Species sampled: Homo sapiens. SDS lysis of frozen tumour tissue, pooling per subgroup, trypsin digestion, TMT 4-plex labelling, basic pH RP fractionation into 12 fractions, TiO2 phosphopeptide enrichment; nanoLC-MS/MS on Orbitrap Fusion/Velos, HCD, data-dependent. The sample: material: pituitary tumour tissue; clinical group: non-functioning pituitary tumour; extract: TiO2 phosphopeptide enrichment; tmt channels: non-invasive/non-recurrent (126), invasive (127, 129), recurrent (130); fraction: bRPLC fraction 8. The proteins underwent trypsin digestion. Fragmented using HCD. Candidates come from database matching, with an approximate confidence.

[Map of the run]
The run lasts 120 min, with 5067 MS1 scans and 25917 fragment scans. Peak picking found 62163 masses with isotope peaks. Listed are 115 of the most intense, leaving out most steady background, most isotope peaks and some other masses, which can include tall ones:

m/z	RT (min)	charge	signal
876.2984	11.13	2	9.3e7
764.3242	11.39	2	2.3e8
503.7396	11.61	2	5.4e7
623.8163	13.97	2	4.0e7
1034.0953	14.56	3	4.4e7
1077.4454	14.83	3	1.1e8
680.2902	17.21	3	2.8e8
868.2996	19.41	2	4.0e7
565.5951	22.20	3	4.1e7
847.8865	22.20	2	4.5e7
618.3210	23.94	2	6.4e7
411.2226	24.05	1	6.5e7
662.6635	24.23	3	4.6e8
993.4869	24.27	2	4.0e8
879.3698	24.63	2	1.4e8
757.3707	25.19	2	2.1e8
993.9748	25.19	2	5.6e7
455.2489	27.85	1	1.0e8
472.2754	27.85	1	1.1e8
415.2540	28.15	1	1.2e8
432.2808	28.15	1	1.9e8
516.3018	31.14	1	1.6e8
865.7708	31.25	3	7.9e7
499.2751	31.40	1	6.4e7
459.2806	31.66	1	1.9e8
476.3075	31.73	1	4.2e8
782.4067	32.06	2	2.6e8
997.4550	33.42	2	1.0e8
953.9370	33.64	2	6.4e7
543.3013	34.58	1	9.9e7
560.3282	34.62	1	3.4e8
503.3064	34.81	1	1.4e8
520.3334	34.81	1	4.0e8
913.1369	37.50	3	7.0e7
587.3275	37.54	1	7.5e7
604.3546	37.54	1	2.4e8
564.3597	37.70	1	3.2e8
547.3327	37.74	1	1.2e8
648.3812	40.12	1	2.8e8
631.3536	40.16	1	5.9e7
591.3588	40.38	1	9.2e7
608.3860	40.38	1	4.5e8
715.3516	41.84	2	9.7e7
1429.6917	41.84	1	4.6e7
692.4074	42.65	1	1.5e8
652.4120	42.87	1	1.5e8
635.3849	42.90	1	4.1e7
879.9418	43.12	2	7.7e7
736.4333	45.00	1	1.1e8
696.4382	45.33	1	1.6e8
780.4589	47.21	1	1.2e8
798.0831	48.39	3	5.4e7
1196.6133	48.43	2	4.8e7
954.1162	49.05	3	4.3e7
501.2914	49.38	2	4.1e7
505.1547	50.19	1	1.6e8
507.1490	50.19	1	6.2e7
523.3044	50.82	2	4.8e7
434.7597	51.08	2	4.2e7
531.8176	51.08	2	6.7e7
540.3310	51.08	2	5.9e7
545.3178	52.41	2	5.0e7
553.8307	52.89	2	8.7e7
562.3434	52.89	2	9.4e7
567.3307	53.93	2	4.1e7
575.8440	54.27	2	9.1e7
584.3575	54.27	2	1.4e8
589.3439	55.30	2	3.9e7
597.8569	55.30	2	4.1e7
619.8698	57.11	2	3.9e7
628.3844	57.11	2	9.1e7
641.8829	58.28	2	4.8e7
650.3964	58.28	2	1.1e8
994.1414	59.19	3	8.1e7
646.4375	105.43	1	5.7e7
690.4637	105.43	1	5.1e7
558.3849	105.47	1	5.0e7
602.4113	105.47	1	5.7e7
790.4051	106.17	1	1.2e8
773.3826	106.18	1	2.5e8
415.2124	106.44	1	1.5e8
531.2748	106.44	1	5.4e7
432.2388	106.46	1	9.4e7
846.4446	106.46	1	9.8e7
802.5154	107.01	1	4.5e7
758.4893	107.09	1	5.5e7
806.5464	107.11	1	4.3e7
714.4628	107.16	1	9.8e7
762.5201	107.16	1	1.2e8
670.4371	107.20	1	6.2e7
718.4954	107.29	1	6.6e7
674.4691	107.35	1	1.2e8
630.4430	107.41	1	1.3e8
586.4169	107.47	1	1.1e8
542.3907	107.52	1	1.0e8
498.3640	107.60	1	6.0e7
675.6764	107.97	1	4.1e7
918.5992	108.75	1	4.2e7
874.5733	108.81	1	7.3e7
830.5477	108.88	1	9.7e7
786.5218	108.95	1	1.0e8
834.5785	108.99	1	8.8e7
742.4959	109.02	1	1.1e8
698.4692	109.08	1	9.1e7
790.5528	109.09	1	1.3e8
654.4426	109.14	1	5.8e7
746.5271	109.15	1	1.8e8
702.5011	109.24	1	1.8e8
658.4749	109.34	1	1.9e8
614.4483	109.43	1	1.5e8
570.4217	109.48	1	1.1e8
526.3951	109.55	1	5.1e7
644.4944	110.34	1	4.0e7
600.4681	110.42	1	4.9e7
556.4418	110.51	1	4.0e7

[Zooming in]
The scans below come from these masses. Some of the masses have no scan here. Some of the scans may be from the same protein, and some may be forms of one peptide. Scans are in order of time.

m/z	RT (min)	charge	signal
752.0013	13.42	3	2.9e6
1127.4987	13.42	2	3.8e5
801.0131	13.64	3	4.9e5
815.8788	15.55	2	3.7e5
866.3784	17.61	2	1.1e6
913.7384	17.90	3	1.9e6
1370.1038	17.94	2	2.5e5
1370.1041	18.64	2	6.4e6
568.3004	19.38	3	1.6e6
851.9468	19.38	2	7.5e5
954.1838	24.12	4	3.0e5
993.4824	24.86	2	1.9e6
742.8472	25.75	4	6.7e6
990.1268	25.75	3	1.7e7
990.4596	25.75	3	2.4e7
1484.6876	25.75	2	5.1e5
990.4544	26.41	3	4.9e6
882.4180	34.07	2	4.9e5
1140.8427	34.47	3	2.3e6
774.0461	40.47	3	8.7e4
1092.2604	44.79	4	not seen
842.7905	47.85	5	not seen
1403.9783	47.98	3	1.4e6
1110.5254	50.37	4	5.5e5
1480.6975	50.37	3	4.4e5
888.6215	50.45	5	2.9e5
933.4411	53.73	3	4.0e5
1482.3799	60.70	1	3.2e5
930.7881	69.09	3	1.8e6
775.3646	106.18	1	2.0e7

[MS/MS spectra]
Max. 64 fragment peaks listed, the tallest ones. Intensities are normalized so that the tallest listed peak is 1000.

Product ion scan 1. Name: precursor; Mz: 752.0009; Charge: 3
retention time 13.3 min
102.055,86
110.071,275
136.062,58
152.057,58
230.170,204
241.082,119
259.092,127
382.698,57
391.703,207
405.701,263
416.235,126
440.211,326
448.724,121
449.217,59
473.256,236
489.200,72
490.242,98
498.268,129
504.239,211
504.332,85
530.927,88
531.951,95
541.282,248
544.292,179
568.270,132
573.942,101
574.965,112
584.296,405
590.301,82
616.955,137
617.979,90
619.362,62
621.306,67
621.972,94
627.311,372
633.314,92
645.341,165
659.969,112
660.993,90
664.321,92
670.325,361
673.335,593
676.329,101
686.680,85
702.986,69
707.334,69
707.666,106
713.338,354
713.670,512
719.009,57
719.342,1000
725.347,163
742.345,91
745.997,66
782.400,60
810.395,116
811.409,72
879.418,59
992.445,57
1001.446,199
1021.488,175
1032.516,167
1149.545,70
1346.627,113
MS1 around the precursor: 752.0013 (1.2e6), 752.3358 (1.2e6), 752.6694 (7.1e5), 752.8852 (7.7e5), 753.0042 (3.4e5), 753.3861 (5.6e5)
Possible sequences:
- (tmt)-GEQEHS(ph)QQK(tmt)EEEEE | almost certain
From: Chromogranin-A (CHGA, P10645)
Annotated peaks: {"imm E": 102.055, "imm H": 110.071, "intact tag": 230.170, "y2-H2O": 259.092, "b5^2": 405.701, "b2": 416.235, "b6-H3PO4^2": 440.211, "b6^2": 489.200, "b7-H3PO4^2": 504.239, "b3": 544.292, "b8-H3PO4^2": 568.270, "a4": 645.341, "b4": 673.335, "p-H3PO4^3": 719.342, "y10-H3PO4^2": 742.345, "p-H2O^3": 745.997, "a5": 782.400, "b5": 810.395, "b6-H3PO4": 879.418, "y6": 1021.488, "y7": 1149.545, "y9-H3PO4": 1346.627}

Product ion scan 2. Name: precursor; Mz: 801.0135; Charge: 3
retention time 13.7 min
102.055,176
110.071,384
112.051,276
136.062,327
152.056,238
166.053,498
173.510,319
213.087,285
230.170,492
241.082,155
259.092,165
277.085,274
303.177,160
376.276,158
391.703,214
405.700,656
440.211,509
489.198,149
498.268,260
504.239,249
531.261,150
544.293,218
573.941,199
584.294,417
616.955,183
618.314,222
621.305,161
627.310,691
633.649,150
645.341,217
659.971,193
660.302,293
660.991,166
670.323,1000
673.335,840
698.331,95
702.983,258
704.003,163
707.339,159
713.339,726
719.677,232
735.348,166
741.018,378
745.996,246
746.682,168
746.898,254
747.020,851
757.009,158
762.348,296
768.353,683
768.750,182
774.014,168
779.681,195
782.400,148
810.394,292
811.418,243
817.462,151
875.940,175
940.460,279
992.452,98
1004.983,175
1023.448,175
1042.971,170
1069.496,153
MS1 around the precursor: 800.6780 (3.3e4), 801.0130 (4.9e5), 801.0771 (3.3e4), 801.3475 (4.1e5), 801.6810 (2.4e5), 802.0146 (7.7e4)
Against scan 1, the neutral mass is about 147.04 Da heavier. Shared peaks include that scan's b3, b4, b5, b5^2 and b6^2.
Possible sequences:
- (tmt)-GEQEHS(ph)QQK(tmt)EEEEEM(ox) | almost certain
From: Chromogranin-A (CHGA, P10645)
Annotated peaks: {"imm E": 102.055, "imm H": 110.071, "y1": 166.053, "intact tag": 230.170, "y2-H2O": 277.085, "b5^2": 405.700, "b6-H3PO4^2": 440.211, "b6^2": 489.198, "b7-H3PO4^2": 504.239, "b3": 544.293, "a4": 645.341, "b4": 673.335, "b9-H3PO4^2": 746.898, "p-H3PO4^3": 768.353, "p-CH4SO^3": 779.681, "a5": 782.400, "b5": 810.394, "b10-H3PO4^2": 811.418, "b11-H3PO4^2": 875.940, "b12-H3PO4^2": 940.460, "b13-H3PO4^2": 1004.983, "b14-H3PO4^2": 1069.496}

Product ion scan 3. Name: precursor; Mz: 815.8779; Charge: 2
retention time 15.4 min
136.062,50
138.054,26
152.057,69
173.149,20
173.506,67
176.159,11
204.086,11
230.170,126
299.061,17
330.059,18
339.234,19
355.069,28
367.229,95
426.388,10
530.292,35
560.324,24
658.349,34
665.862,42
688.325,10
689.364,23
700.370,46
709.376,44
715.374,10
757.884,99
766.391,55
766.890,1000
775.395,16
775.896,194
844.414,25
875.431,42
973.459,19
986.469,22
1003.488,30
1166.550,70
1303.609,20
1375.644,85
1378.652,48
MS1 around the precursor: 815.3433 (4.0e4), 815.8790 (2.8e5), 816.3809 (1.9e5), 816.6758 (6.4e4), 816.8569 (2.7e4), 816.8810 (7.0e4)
Possible sequences:
- (tmt)-HYQGEEK(tmt)S(ph)D | almost certain
From: General transcription factor IIF subunit 2 (GTF2F2, P13984)
Annotated peaks: {"intact tag": 230.170, "a1": 339.234, "b1": 367.229, "b2": 530.292, "y3-H3PO4": 560.324, "b3": 658.349, "b7^2": 665.862, "y4-H3PO4": 689.364, "b8-H3PO4^2": 700.370, "b4": 715.374, "p-H3PO4^2": 766.890, "b5": 844.414, "y6-H3PO4": 875.431, "b6": 973.459, "y7-H3PO4": 1003.488, "y8-H3PO4": 1166.550}

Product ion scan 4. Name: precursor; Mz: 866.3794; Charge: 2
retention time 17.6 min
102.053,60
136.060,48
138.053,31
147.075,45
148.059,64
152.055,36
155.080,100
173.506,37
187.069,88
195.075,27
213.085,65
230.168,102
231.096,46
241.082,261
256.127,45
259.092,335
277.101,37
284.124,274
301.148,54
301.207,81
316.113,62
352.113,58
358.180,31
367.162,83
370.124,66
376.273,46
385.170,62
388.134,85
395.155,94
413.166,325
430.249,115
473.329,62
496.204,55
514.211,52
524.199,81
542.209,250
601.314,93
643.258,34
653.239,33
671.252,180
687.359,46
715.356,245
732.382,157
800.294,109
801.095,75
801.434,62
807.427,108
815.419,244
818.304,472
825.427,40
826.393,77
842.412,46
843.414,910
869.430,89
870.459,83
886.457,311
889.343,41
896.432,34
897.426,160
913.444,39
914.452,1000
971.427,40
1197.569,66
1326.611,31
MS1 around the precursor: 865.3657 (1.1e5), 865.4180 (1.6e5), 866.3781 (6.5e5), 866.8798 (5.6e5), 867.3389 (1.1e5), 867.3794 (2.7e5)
Possible sequences:
- (tmt)-AEGNNQAPGEEEEE | almost certain
From: Chromogranin-A (CHGA, P10645)
Annotated peaks: {"imm E": 102.053, "y1": 148.059, "internal PG": 155.080, "internal EG": 187.069, "intact tag": 230.168, "y2-H2O": 259.092, "y2": 277.101, "internal PGE": 284.124, "b1": 301.207, "internal GEE": 316.113, "y3-H2O": 388.134, "internal PGEE": 413.166, "b2": 430.249, "internal PGEEE": 542.209, "b4": 601.314, "internal PGEEEE": 671.252, "a5": 687.359, "b5": 715.356, "y7-H2O": 800.294, "a6": 815.419, "y7": 818.304, "b6-NH3": 826.393, "b6": 843.414, "a7": 886.457, "y8": 889.343, "b7-NH3": 897.426, "b7": 914.452, "b10": 1197.569, "b11": 1326.611}

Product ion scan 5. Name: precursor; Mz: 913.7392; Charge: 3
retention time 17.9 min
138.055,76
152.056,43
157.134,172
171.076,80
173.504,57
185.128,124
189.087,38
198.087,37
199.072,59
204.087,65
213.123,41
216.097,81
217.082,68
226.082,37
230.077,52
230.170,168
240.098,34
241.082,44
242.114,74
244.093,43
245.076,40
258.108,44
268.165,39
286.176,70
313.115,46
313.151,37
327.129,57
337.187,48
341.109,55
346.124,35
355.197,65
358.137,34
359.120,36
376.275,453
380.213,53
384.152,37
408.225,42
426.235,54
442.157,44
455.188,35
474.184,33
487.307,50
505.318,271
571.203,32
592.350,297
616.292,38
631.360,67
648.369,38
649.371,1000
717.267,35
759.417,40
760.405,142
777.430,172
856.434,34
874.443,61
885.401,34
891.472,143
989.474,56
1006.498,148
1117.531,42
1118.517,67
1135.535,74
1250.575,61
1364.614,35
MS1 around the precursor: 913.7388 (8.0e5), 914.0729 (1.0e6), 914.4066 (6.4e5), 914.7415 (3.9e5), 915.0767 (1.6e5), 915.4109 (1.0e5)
Possible sequences:
- ALTSADGASEEQSQNDEDNQGSEK(tmt) | almost certain
From: Small ribosomal subunit protein mS27 (MRPS27, Q92552)
Annotated peaks: {"a2": 157.134, "internal TS-H2O": 171.076, "b2": 185.128, "internal TS": 189.087, "internal QS-H2O": 198.087, "internal SE-H2O": 199.072, "internal QS": 216.097, "internal SE": 217.082, "internal ND": 230.077, "intact tag": 230.170, "internal EQ-H2O": 240.098, "internal ADG": 244.093, "internal DE": 245.076, "internal EQ": 258.108, "b3-H2O": 268.165, "b3": 286.176, "internal NDE-H2O": 341.109, "internal SEE": 346.124, "b4-H2O": 355.197, "internal QND": 358.137, "internal NDE": 359.120, "y1": 376.275, "y5-H2O^2": 380.213, "b5-H2O": 426.235, "internal SEEQ": 474.184, "y2-H2O": 487.307, "y2": 505.318, "y3": 592.350, "b7": 616.292, "y4-H2O": 631.360, "y4": 649.371, "y5-H2O": 759.417, "y5-NH3": 760.405, "y5": 777.430, "y6-NH3": 874.443, "b10-H2O": 885.401, "y6": 891.472, "y7-NH3": 989.474, "y7": 1006.498, "y8-H2O": 1117.531, "y8-NH3": 1118.517, "y8": 1135.535, "y9": 1250.575, "y10": 1364.614}

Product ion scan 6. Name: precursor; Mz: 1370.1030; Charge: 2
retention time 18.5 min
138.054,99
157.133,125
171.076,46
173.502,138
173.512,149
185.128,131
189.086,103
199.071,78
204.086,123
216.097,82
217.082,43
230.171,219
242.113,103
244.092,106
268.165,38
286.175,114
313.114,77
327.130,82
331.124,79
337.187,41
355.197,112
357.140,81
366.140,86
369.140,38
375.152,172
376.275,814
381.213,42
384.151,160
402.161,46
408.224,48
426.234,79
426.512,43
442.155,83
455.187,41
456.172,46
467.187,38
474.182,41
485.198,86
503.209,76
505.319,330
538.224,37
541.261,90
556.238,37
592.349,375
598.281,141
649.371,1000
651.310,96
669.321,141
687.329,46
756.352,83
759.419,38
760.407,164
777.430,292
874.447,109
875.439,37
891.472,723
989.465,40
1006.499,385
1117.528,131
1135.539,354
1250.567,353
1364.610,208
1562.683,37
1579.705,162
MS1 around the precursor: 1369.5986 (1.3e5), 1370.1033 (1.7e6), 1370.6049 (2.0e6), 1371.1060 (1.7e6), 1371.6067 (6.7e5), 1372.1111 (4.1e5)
Same neutral mass as scan 5, at another charge. Shared peaks include that scan's y3, y4, y5, y6, y7, y8, y9 and y10.
Possible sequences:
- ALTSADGASEEQSQNDEDNQGSEK(tmt) | almost certain
From: Small ribosomal subunit protein mS27 (MRPS27, Q92552)
Annotated peaks: {"a2": 157.133, "internal TS-H2O": 171.076, "b2": 185.128, "internal TS": 189.086, "internal SE-H2O": 199.071, "internal QS": 216.097, "internal SE": 217.082, "intact tag": 230.171, "internal ADG": 244.092, "b3-H2O": 268.165, "b3": 286.175, "internal SADG": 331.124, "b4-H2O": 355.197, "internal TSAD": 375.152, "y1": 376.275, "internal QGSE": 402.161, "b5-H2O": 426.234, "internal SEEQ": 474.182, "y2": 505.319, "b6-H2O": 541.261, "y3": 592.349, "b7-H2O": 598.281, "y4": 649.371, "b8-H2O": 669.321, "b8": 687.329, "b9-H2O": 756.352, "y5-H2O": 759.419, "y5-NH3": 760.407, "y5": 777.430, "y6-NH3": 874.447, "y6": 891.472, "y7-NH3": 989.465, "y7": 1006.499, "y8-H2O": 1117.528, "y8": 1135.539, "y9": 1250.567, "y10": 1364.610, "y12-NH3": 1562.683, "y12": 1579.705}

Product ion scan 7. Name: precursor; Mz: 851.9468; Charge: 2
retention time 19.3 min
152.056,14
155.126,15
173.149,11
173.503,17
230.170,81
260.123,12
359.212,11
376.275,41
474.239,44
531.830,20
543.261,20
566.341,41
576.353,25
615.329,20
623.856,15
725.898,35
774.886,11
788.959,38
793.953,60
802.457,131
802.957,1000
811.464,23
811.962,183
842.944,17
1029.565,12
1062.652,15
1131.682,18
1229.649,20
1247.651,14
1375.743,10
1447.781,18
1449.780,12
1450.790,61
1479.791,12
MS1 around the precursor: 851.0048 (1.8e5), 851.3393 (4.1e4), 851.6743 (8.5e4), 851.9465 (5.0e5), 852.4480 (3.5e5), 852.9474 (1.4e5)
Possible sequences:
- (tmt)-EDS(ph)K(tmt)EAEK(tmt) | highly likely
- (tmt)-EDS(ph)EK(tmt)EAK(tmt) | less likely
More than one sequence is compatible with the scan.
From: Chromogranin-A (CHGA, P10645)
Annotated peaks (first sequence): {"intact tag": 230.170, "b1": 359.212, "y1": 376.275, "b2": 474.239, "y5^2": 531.830, "b3-H3PO4": 543.261, "y6-H3PO4^2": 566.341, "y3": 576.353, "y6^2": 615.329, "y7-H3PO4^2": 623.856, "p-H3PO4^2": 802.957, "p-H2O^2": 842.944, "b5-H3PO4": 1029.565, "y5": 1062.652, "y6-H3PO4": 1131.682, "y6": 1229.649}

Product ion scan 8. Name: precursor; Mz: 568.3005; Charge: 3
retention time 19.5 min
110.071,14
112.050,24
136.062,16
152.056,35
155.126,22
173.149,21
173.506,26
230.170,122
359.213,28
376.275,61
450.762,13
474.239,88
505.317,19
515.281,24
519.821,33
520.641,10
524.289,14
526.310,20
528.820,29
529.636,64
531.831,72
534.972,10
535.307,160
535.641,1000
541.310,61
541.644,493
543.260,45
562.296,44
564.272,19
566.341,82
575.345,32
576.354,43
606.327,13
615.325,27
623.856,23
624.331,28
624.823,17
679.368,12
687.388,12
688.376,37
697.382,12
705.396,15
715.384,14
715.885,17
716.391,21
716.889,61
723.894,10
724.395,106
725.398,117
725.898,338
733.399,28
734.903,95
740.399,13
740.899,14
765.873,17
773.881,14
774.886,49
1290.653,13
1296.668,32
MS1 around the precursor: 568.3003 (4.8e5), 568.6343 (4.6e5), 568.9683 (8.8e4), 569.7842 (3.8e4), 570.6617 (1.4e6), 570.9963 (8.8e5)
Same neutral mass as scan 7, in a different charge state and at about the same time. Recurring here: scan 7's b1, b2, y1, y3, y5^2 and y6^2.
Possible sequences:
- (tmt)-EDS(ph)K(tmt)EAEK(tmt) | almost certain
From: Chromogranin-A (CHGA, P10645)
Annotated peaks: {"intact tag": 230.170, "b1": 359.213, "y1": 376.275, "b4-H3PO4^2": 450.762, "b2": 474.239, "y2": 505.317, "b5-H3PO4^2": 515.281, "y5^2": 531.831, "p-H3PO4^3": 535.641, "b3-H3PO4": 543.260, "p-H2O^3": 562.296, "b5^2": 564.272, "y6-H3PO4^2": 566.341, "y3": 576.354, "y6-H2O^2": 606.327, "y6^2": 615.325, "y7-H3PO4^2": 623.856, "y4-H2O": 687.388, "y4-NH3": 688.376, "y4": 705.396}

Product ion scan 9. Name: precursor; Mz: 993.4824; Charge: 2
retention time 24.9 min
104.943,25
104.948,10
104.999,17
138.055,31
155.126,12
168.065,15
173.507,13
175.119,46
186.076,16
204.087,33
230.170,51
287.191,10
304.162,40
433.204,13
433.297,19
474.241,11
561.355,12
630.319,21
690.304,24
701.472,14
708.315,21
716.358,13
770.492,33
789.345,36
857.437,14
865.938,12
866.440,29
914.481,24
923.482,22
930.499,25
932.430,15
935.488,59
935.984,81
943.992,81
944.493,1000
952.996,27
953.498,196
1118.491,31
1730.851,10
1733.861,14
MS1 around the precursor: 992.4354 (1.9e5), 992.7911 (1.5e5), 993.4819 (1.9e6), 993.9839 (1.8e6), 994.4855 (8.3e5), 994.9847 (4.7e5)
Possible sequences:
- (tmt)-GGK(tmt)S(ph)GELEQEEER | almost certain
From: Chromogranin-A (CHGA, P10645)
Annotated peaks: {"y1": 175.119, "intact tag": 230.170, "b1": 287.191, "y2": 304.162, "y3": 433.204, "y5": 690.304, "b3": 701.472, "b4-H3PO4": 770.492, "b12-H3PO4^2": 857.437, "y7": 932.430, "p-H3PO4^2": 944.493, "y9": 1118.491}

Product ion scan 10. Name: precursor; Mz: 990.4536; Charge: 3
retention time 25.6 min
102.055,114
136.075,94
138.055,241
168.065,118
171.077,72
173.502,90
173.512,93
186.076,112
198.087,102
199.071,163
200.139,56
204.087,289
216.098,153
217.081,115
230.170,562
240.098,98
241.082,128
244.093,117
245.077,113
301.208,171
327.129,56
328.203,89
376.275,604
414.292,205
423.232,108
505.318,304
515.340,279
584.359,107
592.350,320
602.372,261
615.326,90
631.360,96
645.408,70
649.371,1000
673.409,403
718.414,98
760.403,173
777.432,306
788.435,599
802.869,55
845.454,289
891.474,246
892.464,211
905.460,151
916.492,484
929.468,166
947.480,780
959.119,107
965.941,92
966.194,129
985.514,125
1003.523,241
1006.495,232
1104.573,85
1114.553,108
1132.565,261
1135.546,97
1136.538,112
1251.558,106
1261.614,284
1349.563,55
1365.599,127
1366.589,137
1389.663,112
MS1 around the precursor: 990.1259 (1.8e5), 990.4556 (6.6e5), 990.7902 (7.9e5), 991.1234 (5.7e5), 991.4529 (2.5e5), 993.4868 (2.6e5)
Relative to scan 5, this peptide measures about 230.14 Da heavier. The peaks in common include scan 5's y1, y2, y3, y4, y5, y6, y7 and y8.
Possible sequences:
- (tmt)-ALTSADGASEEQSQN(deam)DEDNQGSEK(tmt) | more likely than not
- (tmt)-ALTSADGASEEQSQNDEDN(deam)QGSEK(tmt) | less likely
Localization is not certain.
From: Small ribosomal subunit protein mS27 (MRPS27, Q92552), if the peptide is right
Annotated peaks (first sequence): {"imm E": 102.055, "internal QS-H2O": 198.087, "internal SE-H2O": 199.071, "internal QS": 216.098, "internal SE": 217.081, "intact tag": 230.170, "internal QN(deam)": 244.093, "internal DE": 245.077, "b1": 301.208, "y1": 376.275, "b2": 414.292, "y2": 505.318, "b3": 515.340, "b4-H2O": 584.359, "y3": 592.350, "b4": 602.372, "y4-H2O": 631.360, "a5": 645.408, "y4": 649.371, "b5": 673.409, "y5-NH3": 760.403, "y5": 777.432, "b6": 788.435, "b7": 845.454, "y6": 891.474, "b8": 916.492, "b9-H2O": 985.514, "b9": 1003.523, "y7": 1006.495, "a10": 1104.573, "b10-H2O": 1114.553, "b10": 1132.565, "y8": 1135.546, "b11": 1261.614, "y10": 1365.599, "b12": 1389.663}

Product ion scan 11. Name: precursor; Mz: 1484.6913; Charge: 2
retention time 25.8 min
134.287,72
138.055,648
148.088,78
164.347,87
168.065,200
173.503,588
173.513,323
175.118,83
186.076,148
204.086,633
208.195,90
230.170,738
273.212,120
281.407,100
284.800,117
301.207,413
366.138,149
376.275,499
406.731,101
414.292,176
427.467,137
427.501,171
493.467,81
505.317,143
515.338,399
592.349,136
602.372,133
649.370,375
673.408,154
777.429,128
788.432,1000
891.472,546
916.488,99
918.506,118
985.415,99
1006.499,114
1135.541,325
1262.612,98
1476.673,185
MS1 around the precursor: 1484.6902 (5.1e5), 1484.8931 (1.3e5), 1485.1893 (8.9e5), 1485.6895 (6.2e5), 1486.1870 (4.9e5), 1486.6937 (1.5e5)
Compared with scan 5, this peptide measures about 229.17 Da heavier. Recurring here: that scan's y1, y2, y3, y4, y5, y6, y7 and y8. Shifted by that mass: scan 5's b2 to 414.292, b3 to 515.338.
Possible sequences:
- (tmt)-ALTSADGASEEQSQNDEDNQGSEK(tmt) | almost certain
From: Small ribosomal subunit protein mS27 (MRPS27, Q92552)
Annotated peaks: {"intact tag": 230.170, "a1": 273.212, "b1": 301.207, "y1": 376.275, "b2": 414.292, "y2": 505.317, "b3": 515.338, "y3": 592.349, "b4": 602.372, "y4": 649.370, "b5": 673.408, "y5": 777.429, "b6": 788.432, "y6": 891.472, "b8": 916.488, "y7": 1006.499, "y8": 1135.541}

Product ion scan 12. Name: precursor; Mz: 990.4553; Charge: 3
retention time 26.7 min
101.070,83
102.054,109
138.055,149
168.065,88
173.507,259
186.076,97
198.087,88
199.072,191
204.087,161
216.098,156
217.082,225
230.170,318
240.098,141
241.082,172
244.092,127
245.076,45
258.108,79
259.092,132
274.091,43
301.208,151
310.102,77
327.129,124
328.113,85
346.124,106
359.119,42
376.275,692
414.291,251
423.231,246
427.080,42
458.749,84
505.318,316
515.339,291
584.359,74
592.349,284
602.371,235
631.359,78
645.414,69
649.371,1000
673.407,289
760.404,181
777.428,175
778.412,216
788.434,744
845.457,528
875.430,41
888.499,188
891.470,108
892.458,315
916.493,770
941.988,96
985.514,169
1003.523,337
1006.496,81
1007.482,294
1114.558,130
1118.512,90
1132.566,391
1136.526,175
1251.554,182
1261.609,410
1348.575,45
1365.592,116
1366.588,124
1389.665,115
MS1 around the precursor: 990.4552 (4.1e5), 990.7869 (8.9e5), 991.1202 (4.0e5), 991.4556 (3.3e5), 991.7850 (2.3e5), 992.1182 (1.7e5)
Compared with scan 11, the neutral mass is about 0.98 Da heavier. Recurring here: scan 11's b5, b6, b8, y1, y2, y3, y4 and y5. Moved by the same mass: scan 11's y6 to 892.458, y7 to 1007.482, y8 to 1136.526.
Possible sequences:
- (tmt)-ALTSADGASEEQSQNDEDN(deam)QGSEK(tmt) | more likely than not
- (tmt)-ALTSADGASEEQSQNDEDNQ(deam)GSEK(tmt) | less likely
Localization is not certain.
From: Small ribosomal subunit protein mS27 (MRPS27, Q92552)
Annotated peaks (first sequence): {"imm Q": 101.070, "imm E": 102.054, "internal QS-H2O": 198.087, "internal SE-H2O": 199.072, "internal QS": 216.098, "internal SE": 217.082, "intact tag": 230.170, "internal EQ-H2O": 240.098, "internal EE-H2O": 241.082, "internal N(deam)Q": 244.092, "internal DE": 245.076, "internal EQ": 258.108, "internal EE": 259.092, "b1": 301.208, "internal SEE-H2O": 328.113, "internal SEE": 346.124, "internal NDE": 359.119, "y1": 376.275, "b2": 414.291, "y2": 505.318, "b3": 515.339, "b4-H2O": 584.359, "y3": 592.349, "b4": 602.371, "y4-H2O": 631.359, "a5": 645.414, "y4": 649.371, "b5": 673.407, "y5-NH3": 760.404, "y5": 777.428, "b6": 788.434, "b7": 845.457, "y6-NH3": 875.430, "a8": 888.499, "y6": 892.458, "b8": 916.493, "b9-H2O": 985.514, "b9": 1003.523, "y7": 1007.482, "b10-H2O": 1114.558, "y8-H2O": 1118.512, "b10": 1132.566, "y8": 1136.526, "y9": 1251.554, "b11": 1261.609, "y10-NH3": 1348.575, "y10": 1365.592, "y10 iso1": 1366.588, "b12": 1389.665}

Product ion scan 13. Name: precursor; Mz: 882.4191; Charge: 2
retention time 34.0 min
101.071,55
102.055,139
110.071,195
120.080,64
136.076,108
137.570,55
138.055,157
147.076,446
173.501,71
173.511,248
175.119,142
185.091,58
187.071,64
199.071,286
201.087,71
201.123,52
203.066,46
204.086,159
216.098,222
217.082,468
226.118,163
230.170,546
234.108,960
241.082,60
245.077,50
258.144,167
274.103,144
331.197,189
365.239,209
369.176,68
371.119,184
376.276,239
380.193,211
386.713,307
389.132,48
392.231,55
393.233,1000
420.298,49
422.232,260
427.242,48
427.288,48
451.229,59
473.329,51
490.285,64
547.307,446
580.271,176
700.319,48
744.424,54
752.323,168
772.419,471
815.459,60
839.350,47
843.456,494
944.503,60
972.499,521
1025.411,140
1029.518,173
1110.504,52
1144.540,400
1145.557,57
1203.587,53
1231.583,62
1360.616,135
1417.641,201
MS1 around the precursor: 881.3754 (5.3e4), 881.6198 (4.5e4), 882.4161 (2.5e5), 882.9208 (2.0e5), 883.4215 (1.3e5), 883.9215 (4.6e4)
Possible sequences:
- (tmt)-YPGPQAEGDSEGLSQ | almost certain
From: Chromogranin-A (CHGA, P10645)
Annotated peaks: {"imm Q": 101.071, "imm E": 102.055, "imm Y": 136.076, "y1": 147.076, "internal EG": 187.071, "internal AE": 201.087, "internal LS": 201.123, "internal DS": 203.066, "y2-H2O": 216.098, "y2-NH3": 217.082, "internal PQ": 226.118, "intact tag": 230.170, "y2": 234.108, "internal GLS": 258.144, "internal SEG": 274.103, "a1": 365.239, "internal PGPQ": 380.193, "internal EGDS": 389.132, "b1": 393.233, "internal PGPQA": 451.229, "b2": 490.285, "b3": 547.307, "internal PGPQAE": 580.271, "a5": 744.424, "b5": 772.419, "a6": 815.459, "b6": 843.456, "a7": 944.503, "b7": 972.499, "b8": 1029.518, "b9": 1144.540, "a10": 1203.587, "b10": 1231.583, "b11": 1360.616, "b12": 1417.641}

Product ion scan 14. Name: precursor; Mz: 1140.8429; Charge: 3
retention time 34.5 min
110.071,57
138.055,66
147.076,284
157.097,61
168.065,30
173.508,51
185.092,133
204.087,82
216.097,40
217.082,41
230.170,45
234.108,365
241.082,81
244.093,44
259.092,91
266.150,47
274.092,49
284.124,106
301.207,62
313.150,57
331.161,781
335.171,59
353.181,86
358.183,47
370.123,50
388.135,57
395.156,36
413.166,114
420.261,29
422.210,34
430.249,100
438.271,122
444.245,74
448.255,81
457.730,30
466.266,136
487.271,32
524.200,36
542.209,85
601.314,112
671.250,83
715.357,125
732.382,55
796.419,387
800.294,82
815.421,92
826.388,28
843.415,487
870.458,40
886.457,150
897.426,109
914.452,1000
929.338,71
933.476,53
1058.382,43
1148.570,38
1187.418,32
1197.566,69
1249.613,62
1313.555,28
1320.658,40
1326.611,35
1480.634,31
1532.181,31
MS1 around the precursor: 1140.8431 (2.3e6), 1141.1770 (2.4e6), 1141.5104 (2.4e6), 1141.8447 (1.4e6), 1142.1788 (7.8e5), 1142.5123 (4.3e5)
Against scan 4, this peptide measures about 1688.76 Da heavier. Recurring here: scan 4's b1, b2, b4, b5, b6, b7, b10 and b11.
Possible sequences:
- (tmt)-AEGNNQAPGEEEEEEEEATNTHPPASLPSQ | almost certain
From: Chromogranin-A (CHGA, P10645)
Annotated peaks: {"imm H": 110.071, "y1": 147.076, "internal PS-CO": 157.097, "internal PS": 185.092, "y2-H2O": 216.097, "y2-NH3": 217.082, "intact tag": 230.170, "y2": 234.108, "internal EE-H2O": 241.082, "internal EE": 259.092, "internal PPA": 266.150, "internal PGE": 284.124, "b1": 301.207, "y3-H2O": 313.150, "y3": 331.161, "internal PPAS": 353.181, "internal EEE-H2O": 370.123, "internal EEE": 388.135, "internal PGEE": 413.166, "b2": 430.249, "y4": 444.245, "internal PPASL": 466.266, "b3": 487.271, "internal PGEEE": 542.209, "b4": 601.314, "internal PGEEEE": 671.250, "b5": 715.357, "y8": 796.419, "a6": 815.421, "b6-NH3": 826.388, "b6": 843.415, "a7": 886.457, "b7-NH3": 897.426, "b7": 914.452, "y9": 933.476, "y11": 1148.570, "b10": 1197.566, "y12": 1249.613, "y13": 1320.658, "b11": 1326.611, "b26-NH3^2": 1480.634}

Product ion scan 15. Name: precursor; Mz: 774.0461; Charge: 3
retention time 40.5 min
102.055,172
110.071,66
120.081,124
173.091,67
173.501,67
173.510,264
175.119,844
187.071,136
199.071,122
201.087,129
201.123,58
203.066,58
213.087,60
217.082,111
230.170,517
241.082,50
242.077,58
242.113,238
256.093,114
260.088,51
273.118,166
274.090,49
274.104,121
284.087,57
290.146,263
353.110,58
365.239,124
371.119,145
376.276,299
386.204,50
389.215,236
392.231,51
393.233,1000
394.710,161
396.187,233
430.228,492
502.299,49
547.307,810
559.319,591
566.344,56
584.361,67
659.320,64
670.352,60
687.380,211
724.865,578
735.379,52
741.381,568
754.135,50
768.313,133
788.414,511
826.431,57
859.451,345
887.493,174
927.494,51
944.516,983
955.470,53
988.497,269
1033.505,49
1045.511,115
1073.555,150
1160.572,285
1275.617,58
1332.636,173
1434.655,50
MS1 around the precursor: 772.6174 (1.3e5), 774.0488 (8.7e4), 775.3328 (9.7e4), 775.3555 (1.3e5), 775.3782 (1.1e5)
Possible sequences:
- (tmt)-YPGP(ox)QAEGDSEGLSQGLVDR | more likely than not
- (tmt)-YP(ox)GPQAEGDSEGLSQGLVDR | less likely
Localization is not certain.
From: Chromogranin-A (CHGA, P10645), if the peptide is right
Annotated peaks (first sequence): {"imm E": 102.055, "internal AE-CO": 173.091, "y1": 175.119, "internal EG": 187.071, "internal SE-H2O": 199.071, "internal AE": 201.087, "internal LS": 201.123, "internal DS": 203.066, "internal SE": 217.082, "intact tag": 230.170, "internal GDS-H2O": 242.077, "internal P(ox)Q": 242.113, "internal SEG-H2O": 256.093, "internal GDS": 260.088, "y2-NH3": 273.118, "internal SEG": 274.104, "y2": 290.146, "a1": 365.239, "internal GLSQ": 386.204, "y3": 389.215, "b1": 393.233, "internal PGP(ox)Q": 396.187, "y4": 502.299, "b3": 547.307, "y5": 559.319, "y6-NH3": 670.352, "y6": 687.380, "b5": 788.414, "b6": 859.451, "y8": 887.493, "y9-NH3": 927.494, "y9": 944.516, "b7": 988.497, "b8": 1045.511, "y10": 1073.555, "p^2": 1160.572, "y12": 1275.617, "y13": 1332.636}

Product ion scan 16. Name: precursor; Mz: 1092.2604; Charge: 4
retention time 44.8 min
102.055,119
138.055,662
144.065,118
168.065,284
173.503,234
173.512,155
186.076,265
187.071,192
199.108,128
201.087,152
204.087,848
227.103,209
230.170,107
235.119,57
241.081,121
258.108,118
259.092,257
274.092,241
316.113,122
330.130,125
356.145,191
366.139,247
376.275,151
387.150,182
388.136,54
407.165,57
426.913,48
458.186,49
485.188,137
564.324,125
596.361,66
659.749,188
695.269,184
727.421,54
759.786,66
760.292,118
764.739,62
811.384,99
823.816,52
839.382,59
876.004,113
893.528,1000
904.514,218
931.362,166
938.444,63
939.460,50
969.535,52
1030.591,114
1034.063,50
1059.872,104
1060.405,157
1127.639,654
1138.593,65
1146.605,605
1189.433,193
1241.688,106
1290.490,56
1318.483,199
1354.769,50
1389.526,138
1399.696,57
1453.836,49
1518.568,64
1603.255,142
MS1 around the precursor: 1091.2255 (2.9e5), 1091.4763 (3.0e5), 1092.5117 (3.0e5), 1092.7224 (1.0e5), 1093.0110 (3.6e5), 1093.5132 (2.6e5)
Possible sequences:
- REEEEEEEEEAEAGEEAVPEEEGPTVVLNPHPSLGYK(tmt) | almost certain
From: Chromogranin-A (CHGA, P10645)
Annotated peaks: {"imm E": 102.055, "internal GE": 187.071, "internal PT": 199.108, "internal EA": 201.087, "internal PE": 227.103, "intact tag": 230.170, "internal PH": 235.119, "internal EE-H2O": 241.081, "internal EAG": 258.108, "internal EE": 259.092, "internal GEE": 316.113, "internal EEA": 330.130, "internal PEE": 356.145, "y1": 376.275, "internal EAGE": 387.150, "internal EEE": 388.136, "internal PEEE": 485.188, "y8^2": 564.324, "y3": 596.361, "b10^2": 659.749, "b11^2": 695.269, "y11^2": 727.421, "b12^2": 759.786, "b12^2 iso1": 760.292, "y19^3": 764.739, "b14^2": 823.816, "y14^2": 876.004, "y6": 893.528, "y15^2": 904.514, "b7": 931.362, "y7": 1030.591, "y28^3": 1059.872, "b8": 1060.405, "y8": 1127.639, "y19^2": 1146.605, "y9": 1241.688, "a10": 1290.490, "b10": 1318.483, "y10": 1354.769, "b11": 1389.526, "y11": 1453.836, "b12": 1518.568}

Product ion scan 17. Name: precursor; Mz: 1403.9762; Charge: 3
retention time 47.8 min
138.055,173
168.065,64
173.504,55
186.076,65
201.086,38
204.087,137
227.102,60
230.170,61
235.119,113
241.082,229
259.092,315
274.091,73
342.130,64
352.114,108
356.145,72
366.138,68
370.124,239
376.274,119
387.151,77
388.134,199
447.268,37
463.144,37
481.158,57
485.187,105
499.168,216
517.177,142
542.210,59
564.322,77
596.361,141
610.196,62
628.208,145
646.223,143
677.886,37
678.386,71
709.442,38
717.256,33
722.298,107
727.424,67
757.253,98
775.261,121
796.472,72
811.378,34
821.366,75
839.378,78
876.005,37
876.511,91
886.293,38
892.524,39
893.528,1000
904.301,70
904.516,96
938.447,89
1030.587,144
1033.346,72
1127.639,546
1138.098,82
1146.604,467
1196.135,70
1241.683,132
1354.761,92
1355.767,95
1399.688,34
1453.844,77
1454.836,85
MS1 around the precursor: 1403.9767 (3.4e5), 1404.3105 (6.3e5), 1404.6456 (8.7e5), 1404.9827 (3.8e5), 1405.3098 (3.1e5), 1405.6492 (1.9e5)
Compared with scan 16, this peptide measures about 156.11 Da lighter. Shared peaks include scan 16's y8^2, y9, y10, y11, y11^2, y14^2, y15^2 and y19^2. Shifted by that mass: that scan's b7 to 775.261 (b6 here), b8 to 904.301 (b7 here).
Possible sequences:
- EEEEEEEEEAEAGEEAVPEEEGPTVVLNPHPSLGYK(tmt) | almost certain
From: Chromogranin-A (CHGA, P10645)
Annotated peaks: {"internal EA": 201.086, "internal PE": 227.102, "intact tag": 230.170, "internal PH": 235.119, "b2-H2O": 241.082, "b2": 259.092, "internal PEE": 356.145, "b3-H2O": 370.124, "y1": 376.274, "internal EAGE": 387.151, "b3": 388.134, "y6^2": 447.268, "internal PEEE": 485.187, "b4-H2O": 499.168, "b4": 517.177, "internal PEEEG": 542.210, "y8^2": 564.322, "y3": 596.361, "b5-H2O": 628.208, "b5": 646.223, "y10^2": 677.886, "y4": 709.442, "y11^2": 727.424, "b6-H2O": 757.253, "b6": 775.261, "y5": 796.472, "y14^2": 876.005, "b7-H2O": 886.293, "y6": 893.528, "b7": 904.301, "y15^2": 904.516, "y7": 1030.587, "b8": 1033.346, "y8": 1127.639, "y19-NH3^2": 1138.098, "y19^2": 1146.604, "y20^2": 1196.135, "y9": 1241.683, "y10": 1354.761, "y10 iso1": 1355.767, "y11": 1453.844, "y11 iso1": 1454.836}

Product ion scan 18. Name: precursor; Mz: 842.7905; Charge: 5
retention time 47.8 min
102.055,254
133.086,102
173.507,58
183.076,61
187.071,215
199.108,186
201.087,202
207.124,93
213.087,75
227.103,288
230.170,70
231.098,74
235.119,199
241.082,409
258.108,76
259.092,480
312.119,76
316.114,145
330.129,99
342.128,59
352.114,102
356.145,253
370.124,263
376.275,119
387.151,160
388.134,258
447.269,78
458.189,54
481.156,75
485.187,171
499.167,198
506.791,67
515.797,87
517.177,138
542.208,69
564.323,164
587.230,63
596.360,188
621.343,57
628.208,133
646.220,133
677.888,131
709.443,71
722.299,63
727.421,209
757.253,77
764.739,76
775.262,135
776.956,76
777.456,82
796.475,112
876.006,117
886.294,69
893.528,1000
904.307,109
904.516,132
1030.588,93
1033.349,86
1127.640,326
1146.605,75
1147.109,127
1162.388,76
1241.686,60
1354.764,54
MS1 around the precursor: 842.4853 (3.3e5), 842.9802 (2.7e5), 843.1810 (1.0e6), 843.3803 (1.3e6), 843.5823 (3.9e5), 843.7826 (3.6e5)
The same neutral mass as scan 17, in a different charge state and at about the same time. Recurring here: scan 17's y8^2, y9, y10, y10^2, y11^2, y14^2, y15^2 and y19^2.
Possible sequences:
- EEEEEEEEEAEAGEEAVPEEEGPTVVLNPHPSLGYK(tmt) | almost certain
From: Chromogranin-A (CHGA, P10645)
Annotated peaks: {"a1": 102.055, "internal EA-H2O": 183.076, "internal GE": 187.071, "internal PT": 199.108, "internal EA": 201.087, "internal PH-CO": 207.124, "internal PE": 227.103, "intact tag": 230.170, "a2": 231.098, "internal PH": 235.119, "b2-H2O": 241.082, "internal EAG": 258.108, "b2": 259.092, "internal EEA-H2O": 312.119, "internal GEE": 316.114, "internal EEA": 330.129, "internal PEE": 356.145, "b3-H2O": 370.124, "y1": 376.275, "internal EAGE": 387.151, "b3": 388.134, "y6^2": 447.269, "internal PEEE": 485.187, "b4-H2O": 499.167, "y7-H2O^2": 506.791, "y7^2": 515.797, "b4": 517.177, "internal PEEEG": 542.208, "y8^2": 564.323, "y3": 596.360, "y9^2": 621.343, "b5-H2O": 628.208, "b5": 646.220, "y10^2": 677.888, "y4": 709.443, "y11^2": 727.421, "b6-H2O": 757.253, "y19^3": 764.739, "b6": 775.262, "y12^2": 776.956, "y12^2 iso1": 777.456, "y5": 796.475, "y14^2": 876.006, "b7-H2O": 886.294, "y6": 893.528, "b7": 904.307, "y15^2": 904.516, "y7": 1030.588, "b8": 1033.349, "y8": 1127.640, "y19^2": 1146.605, "y19^2 iso1": 1147.109, "b9": 1162.388, "y9": 1241.686, "y10": 1354.764}

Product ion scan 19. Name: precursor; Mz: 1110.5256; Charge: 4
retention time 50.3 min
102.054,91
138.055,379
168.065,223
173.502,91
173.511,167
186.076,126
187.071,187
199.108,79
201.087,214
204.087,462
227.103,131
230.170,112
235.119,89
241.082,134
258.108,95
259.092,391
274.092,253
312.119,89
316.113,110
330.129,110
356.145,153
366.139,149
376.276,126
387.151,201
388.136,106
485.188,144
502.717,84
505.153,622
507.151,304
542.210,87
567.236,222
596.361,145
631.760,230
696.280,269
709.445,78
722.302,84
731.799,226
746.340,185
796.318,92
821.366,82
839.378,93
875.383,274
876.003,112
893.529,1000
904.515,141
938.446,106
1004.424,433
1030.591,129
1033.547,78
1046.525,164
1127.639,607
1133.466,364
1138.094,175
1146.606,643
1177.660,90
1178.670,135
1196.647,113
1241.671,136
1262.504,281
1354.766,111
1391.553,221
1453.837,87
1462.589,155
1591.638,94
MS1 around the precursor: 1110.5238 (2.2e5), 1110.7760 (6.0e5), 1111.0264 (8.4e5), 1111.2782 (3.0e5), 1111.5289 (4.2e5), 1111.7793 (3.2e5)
Against scan 18, this peptide measures about 229.16 Da heavier. The peaks in common include that scan's y4, y6, y7, y8, y10, y14^2, y15^2 and y19^2. Moved by the same mass: scan 18's b4 to 746.340, b5 to 875.383, b6 to 1004.424, b7 to 1133.466, b8 to 1262.504.
Possible sequences:
- (tmt)-EEEEEEEEEAEAGEEAVPEEEGPTVVLNPHPSLGYK(tmt) | almost certain
From: Chromogranin-A (CHGA, P10645)
Annotated peaks: {"imm E": 102.054, "internal GE": 187.071, "internal PT": 199.108, "internal EA": 201.087, "internal PE": 227.103, "intact tag": 230.170, "internal PH": 235.119, "internal EE-H2O": 241.082, "internal EAG": 258.108, "internal EE": 259.092, "internal EEA-H2O": 312.119, "internal GEE": 316.113, "internal EEA": 330.129, "internal PEE": 356.145, "y1": 376.276, "internal EAGE": 387.151, "internal EEE": 388.136, "internal PEEE": 485.188, "internal PEEEG": 542.210, "y3": 596.361, "y4": 709.445, "b4": 746.340, "b5": 875.383, "y14^2": 876.003, "y6": 893.529, "y15^2": 904.515, "b6": 1004.424, "y7": 1030.591, "y8": 1127.639, "b7": 1133.466, "y19-NH3^2": 1138.094, "y19^2": 1146.606, "b8": 1262.504, "y10": 1354.766, "b9": 1391.553, "y11": 1453.837, "b10": 1462.589, "b11": 1591.638}

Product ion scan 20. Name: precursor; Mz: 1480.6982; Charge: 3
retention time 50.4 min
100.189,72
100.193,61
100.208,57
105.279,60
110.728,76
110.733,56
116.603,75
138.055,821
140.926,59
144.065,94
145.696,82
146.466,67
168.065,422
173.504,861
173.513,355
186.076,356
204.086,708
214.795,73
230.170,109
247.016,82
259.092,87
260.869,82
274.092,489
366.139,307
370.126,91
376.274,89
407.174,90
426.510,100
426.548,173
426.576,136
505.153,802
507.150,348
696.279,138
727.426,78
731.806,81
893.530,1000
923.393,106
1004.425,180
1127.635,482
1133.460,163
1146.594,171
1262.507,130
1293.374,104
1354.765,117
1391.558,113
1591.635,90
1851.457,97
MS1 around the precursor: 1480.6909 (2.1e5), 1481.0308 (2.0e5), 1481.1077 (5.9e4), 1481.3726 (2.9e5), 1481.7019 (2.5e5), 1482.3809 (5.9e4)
Possible sequences:
- (tmt)-EEEEEEEEEAEAGEEAVPEEEGPTVVLNPHPSLGYK(tmt) with an M+1 precursor | highly likely
From: Chromogranin-A (CHGA, P10645)
Annotated peaks: {"intact tag": 230.170, "y1": 376.274, "y11^2": 727.426, "y6": 893.530, "b6": 1004.425, "y8": 1127.635, "b7": 1133.460, "y19^2": 1146.594, "b8": 1262.507, "y10": 1354.765, "b9": 1391.558, "b11": 1591.635}

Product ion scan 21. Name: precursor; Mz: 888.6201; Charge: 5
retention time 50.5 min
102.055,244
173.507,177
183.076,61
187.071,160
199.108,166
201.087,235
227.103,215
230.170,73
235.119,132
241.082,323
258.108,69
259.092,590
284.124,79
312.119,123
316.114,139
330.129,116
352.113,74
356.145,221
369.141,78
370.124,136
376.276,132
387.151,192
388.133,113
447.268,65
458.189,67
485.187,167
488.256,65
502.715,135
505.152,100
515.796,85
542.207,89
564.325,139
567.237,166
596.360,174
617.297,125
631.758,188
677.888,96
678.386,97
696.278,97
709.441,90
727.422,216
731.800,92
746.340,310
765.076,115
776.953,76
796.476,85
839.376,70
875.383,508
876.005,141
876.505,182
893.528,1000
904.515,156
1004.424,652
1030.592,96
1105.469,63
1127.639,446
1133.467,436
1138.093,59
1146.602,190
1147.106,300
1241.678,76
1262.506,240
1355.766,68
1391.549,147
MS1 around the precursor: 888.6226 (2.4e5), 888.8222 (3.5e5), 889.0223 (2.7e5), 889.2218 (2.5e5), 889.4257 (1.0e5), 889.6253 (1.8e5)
Same neutral mass as scan 19, in a different charge state and at about the same time. The peaks in common include that scan's y3, y4, y6, y7, y8, y14^2, y15^2 and y19^2.
Possible sequences:
- (tmt)-EEEEEEEEEAEAGEEAVPEEEGPTVVLNPHPSLGYK(tmt) | almost certain
From: Chromogranin-A (CHGA, P10645)
Annotated peaks: {"imm E": 102.055, "internal EA-H2O": 183.076, "internal GE": 187.071, "internal PT": 199.108, "internal EA": 201.087, "internal PE": 227.103, "intact tag": 230.170, "internal PH": 235.119, "internal EE-H2O": 241.082, "internal EAG": 258.108, "internal EE": 259.092, "internal EGP": 284.124, "internal EEA-H2O": 312.119, "internal GEE": 316.114, "internal EEA": 330.129, "internal PEE": 356.145, "internal EEE-H2O": 370.124, "y1": 376.276, "internal EAGE": 387.151, "internal EEE": 388.133, "y6^2": 447.268, "internal PEEE": 485.187, "b2": 488.256, "y7^2": 515.796, "internal PEEEG": 542.207, "y8^2": 564.325, "y3": 596.360, "b3": 617.297, "y10^2": 677.888, "y10^2 iso1": 678.386, "y4": 709.441, "y11^2": 727.422, "b4": 746.340, "y12^2": 776.953, "y5": 796.476, "b5": 875.383, "y14^2": 876.005, "y6-NH3": 876.505, "y6": 893.528, "y15^2": 904.515, "b6": 1004.424, "y7": 1030.592, "a7": 1105.469, "y8": 1127.639, "b7": 1133.467, "y19-NH3^2": 1138.093, "y19^2": 1146.602, "y19^2 iso1": 1147.106, "y9": 1241.678, "b8": 1262.506, "b9": 1391.549}

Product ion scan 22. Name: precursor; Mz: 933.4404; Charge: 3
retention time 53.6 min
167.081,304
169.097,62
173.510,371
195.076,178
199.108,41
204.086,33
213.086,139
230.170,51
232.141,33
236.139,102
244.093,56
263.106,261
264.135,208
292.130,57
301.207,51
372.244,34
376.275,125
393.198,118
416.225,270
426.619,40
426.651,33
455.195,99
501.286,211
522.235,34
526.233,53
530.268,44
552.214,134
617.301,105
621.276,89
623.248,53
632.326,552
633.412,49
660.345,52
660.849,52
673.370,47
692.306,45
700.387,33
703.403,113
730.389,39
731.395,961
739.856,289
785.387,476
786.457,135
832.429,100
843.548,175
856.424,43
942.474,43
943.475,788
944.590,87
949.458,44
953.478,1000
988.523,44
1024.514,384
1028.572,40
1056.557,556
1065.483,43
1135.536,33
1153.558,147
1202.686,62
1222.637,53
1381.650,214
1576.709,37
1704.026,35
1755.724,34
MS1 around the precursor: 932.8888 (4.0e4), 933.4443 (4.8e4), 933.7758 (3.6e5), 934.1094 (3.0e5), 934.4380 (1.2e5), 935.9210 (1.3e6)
Possible sequences:
- (tmt)-AAEMVPDLPS(ph)PPMEAPAPASNPSGR | almost certain
From: TOM1-like protein 2 (TOM1L2, Q6ZVM7)
Annotated peaks: {"internal AP": 169.097, "internal PD": 213.086, "intact tag": 230.170, "y2": 232.141, "b1": 301.207, "b2": 372.244, "y8^2": 393.198, "y4": 416.225, "internal PPME": 455.195, "b3": 501.286, "internal PPMEA": 526.233, "y5": 530.268, "y6": 617.301, "b4": 632.326, "a5": 703.403, "b5": 731.395, "y15^2": 739.856, "y8": 785.387, "y9": 856.424, "b7": 943.475, "y10": 953.478, "y11": 1024.514, "b8": 1056.557, "y12": 1153.558, "b10-H3PO4": 1222.637, "y14": 1381.650}

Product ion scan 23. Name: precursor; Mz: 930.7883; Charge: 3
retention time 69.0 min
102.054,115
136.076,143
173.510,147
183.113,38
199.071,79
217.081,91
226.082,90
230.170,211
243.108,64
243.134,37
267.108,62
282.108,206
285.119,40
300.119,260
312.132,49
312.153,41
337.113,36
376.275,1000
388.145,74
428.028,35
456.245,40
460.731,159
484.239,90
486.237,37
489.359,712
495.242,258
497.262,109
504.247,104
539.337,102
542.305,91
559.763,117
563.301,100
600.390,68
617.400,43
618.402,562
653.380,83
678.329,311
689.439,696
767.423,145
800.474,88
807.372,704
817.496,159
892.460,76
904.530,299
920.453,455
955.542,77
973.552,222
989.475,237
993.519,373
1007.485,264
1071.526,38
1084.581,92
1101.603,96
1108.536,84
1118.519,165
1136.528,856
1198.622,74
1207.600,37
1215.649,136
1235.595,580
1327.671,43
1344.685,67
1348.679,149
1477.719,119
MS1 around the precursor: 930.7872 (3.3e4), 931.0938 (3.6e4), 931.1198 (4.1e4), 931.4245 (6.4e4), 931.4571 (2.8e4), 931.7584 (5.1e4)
Possible sequences:
- (tmt)-GFEDELSEVLENQS(ph)SQAELK(tmt) | highly likely
From: Chromogranin-A (CHGA, P10645)
Annotated peaks: {"imm E": 102.054, "internal SE-H2O": 199.071, "internal SE": 217.081, "intact tag": 230.170, "internal NQ": 243.108, "internal EL": 243.134, "y1": 376.275, "internal VLEN": 456.245, "y2": 489.359, "b3": 563.301, "y3-H2O": 600.390, "y3": 618.402, "b4": 678.329, "y4": 689.439, "y5-NH3": 800.474, "b5": 807.372, "y5": 817.496, "a6": 892.460, "y6": 904.530, "b6": 920.453, "y7-H3PO4": 973.552, "b7-H2O": 989.475, "b7": 1007.485, "y7": 1071.526, "y8-H3PO4": 1101.603, "a8": 1108.536, "b8-H2O": 1118.519, "b8": 1136.528, "a9": 1207.600, "y9-H3PO4": 1215.649, "b9": 1235.595, "y10-H3PO4": 1344.685, "b10": 1348.679, "b11": 1477.719}

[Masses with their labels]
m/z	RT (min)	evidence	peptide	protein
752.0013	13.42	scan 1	(tmt)-GEQEHS(ph)QQK(tmt)EEEEE	CHGA
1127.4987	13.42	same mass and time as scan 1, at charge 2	(tmt)-GEQEHS(ph)QQK(tmt)EEEEE	CHGA
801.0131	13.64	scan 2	(tmt)-GEQEHS(ph)QQK(tmt)EEEEEM(ox)	CHGA
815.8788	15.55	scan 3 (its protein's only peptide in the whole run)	(tmt)-HYQGEEK(tmt)S(ph)D	GTF2F2 (rests on one peptide)
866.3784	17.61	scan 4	(tmt)-AEGNNQAPGEEEEE	CHGA
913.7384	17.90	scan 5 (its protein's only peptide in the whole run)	ALTSADGASEEQSQNDEDNQGSEK(tmt)	MRPS27 (rests on one peptide)
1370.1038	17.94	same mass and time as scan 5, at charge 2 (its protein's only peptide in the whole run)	ALTSADGASEEQSQNDEDNQGSEK(tmt)	MRPS27 (rests on one peptide)
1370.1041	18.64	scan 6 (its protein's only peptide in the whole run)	ALTSADGASEEQSQNDEDNQGSEK(tmt)	MRPS27 (rests on one peptide)
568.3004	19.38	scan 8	(tmt)-EDS(ph)K(tmt)EAEK(tmt)	CHGA
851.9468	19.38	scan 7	(tmt)-EDS(ph)K(tmt)EAEK(tmt)	CHGA
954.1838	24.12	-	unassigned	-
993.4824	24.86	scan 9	(tmt)-GGK(tmt)S(ph)GELEQEEER	CHGA
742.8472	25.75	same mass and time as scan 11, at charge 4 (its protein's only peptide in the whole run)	(tmt)-ALTSADGASEEQSQNDEDNQGSEK(tmt)	MRPS27 (rests on one peptide)
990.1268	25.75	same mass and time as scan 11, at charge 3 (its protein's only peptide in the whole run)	(tmt)-ALTSADGASEEQSQNDEDNQGSEK(tmt)	MRPS27 (rests on one peptide)
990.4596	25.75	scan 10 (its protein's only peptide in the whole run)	(tmt)-ALTSADGASEEQSQN(deam)DEDNQGSEK(tmt) (uncertain)	MRPS27, if the peptide is right (rests on one peptide)
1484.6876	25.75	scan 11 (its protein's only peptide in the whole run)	(tmt)-ALTSADGASEEQSQNDEDNQGSEK(tmt)	MRPS27 (rests on one peptide)
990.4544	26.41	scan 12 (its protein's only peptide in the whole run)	(tmt)-ALTSADGASEEQSQNDEDN(deam)QGSEK(tmt) (site uncertain)	MRPS27 (rests on one peptide)
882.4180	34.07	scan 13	(tmt)-YPGPQAEGDSEGLSQ	CHGA
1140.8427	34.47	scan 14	(tmt)-AEGNNQAPGEEEEEEEEATNTHPPASLPSQ	CHGA
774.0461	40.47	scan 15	(tmt)-YPGP(ox)QAEGDSEGLSQGLVDR (uncertain)	CHGA, if the peptide is right
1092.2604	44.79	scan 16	REEEEEEEEEAEAGEEAVPEEEGPTVVLNPHPSLGYK(tmt)	CHGA
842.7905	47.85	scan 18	EEEEEEEEEAEAGEEAVPEEEGPTVVLNPHPSLGYK(tmt)	CHGA
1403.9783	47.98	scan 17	EEEEEEEEEAEAGEEAVPEEEGPTVVLNPHPSLGYK(tmt)	CHGA
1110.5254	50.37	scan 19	(tmt)-EEEEEEEEEAEAGEEAVPEEEGPTVVLNPHPSLGYK(tmt)	CHGA
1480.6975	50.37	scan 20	(tmt)-EEEEEEEEEAEAGEEAVPEEEGPTVVLNPHPSLGYK(tmt) with an M+1 precursor	CHGA
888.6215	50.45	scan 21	(tmt)-EEEEEEEEEAEAGEEAVPEEEGPTVVLNPHPSLGYK(tmt)	CHGA
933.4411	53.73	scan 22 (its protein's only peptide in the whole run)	(tmt)-AAEMVPDLPS(ph)PPMEAPAPASNPSGR	TOM1L2 (rests on one peptide)
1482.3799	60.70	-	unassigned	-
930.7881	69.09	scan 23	(tmt)-GFEDELSEVLENQS(ph)SQAELK(tmt)	CHGA
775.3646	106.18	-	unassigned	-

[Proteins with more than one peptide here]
- Scans 1, 2, 4, 7, 8, 9, 13, 14, 16, 17, 18, 19, 20, 21 and 23: 10 peptides of Chromogranin-A (CHGA, P10645). These scans cover residues 99-118, 134-141, 163-192, 194-208, 227-263, 295-309 and 319-331 of its 457 residues. Scan 15 may belong here too.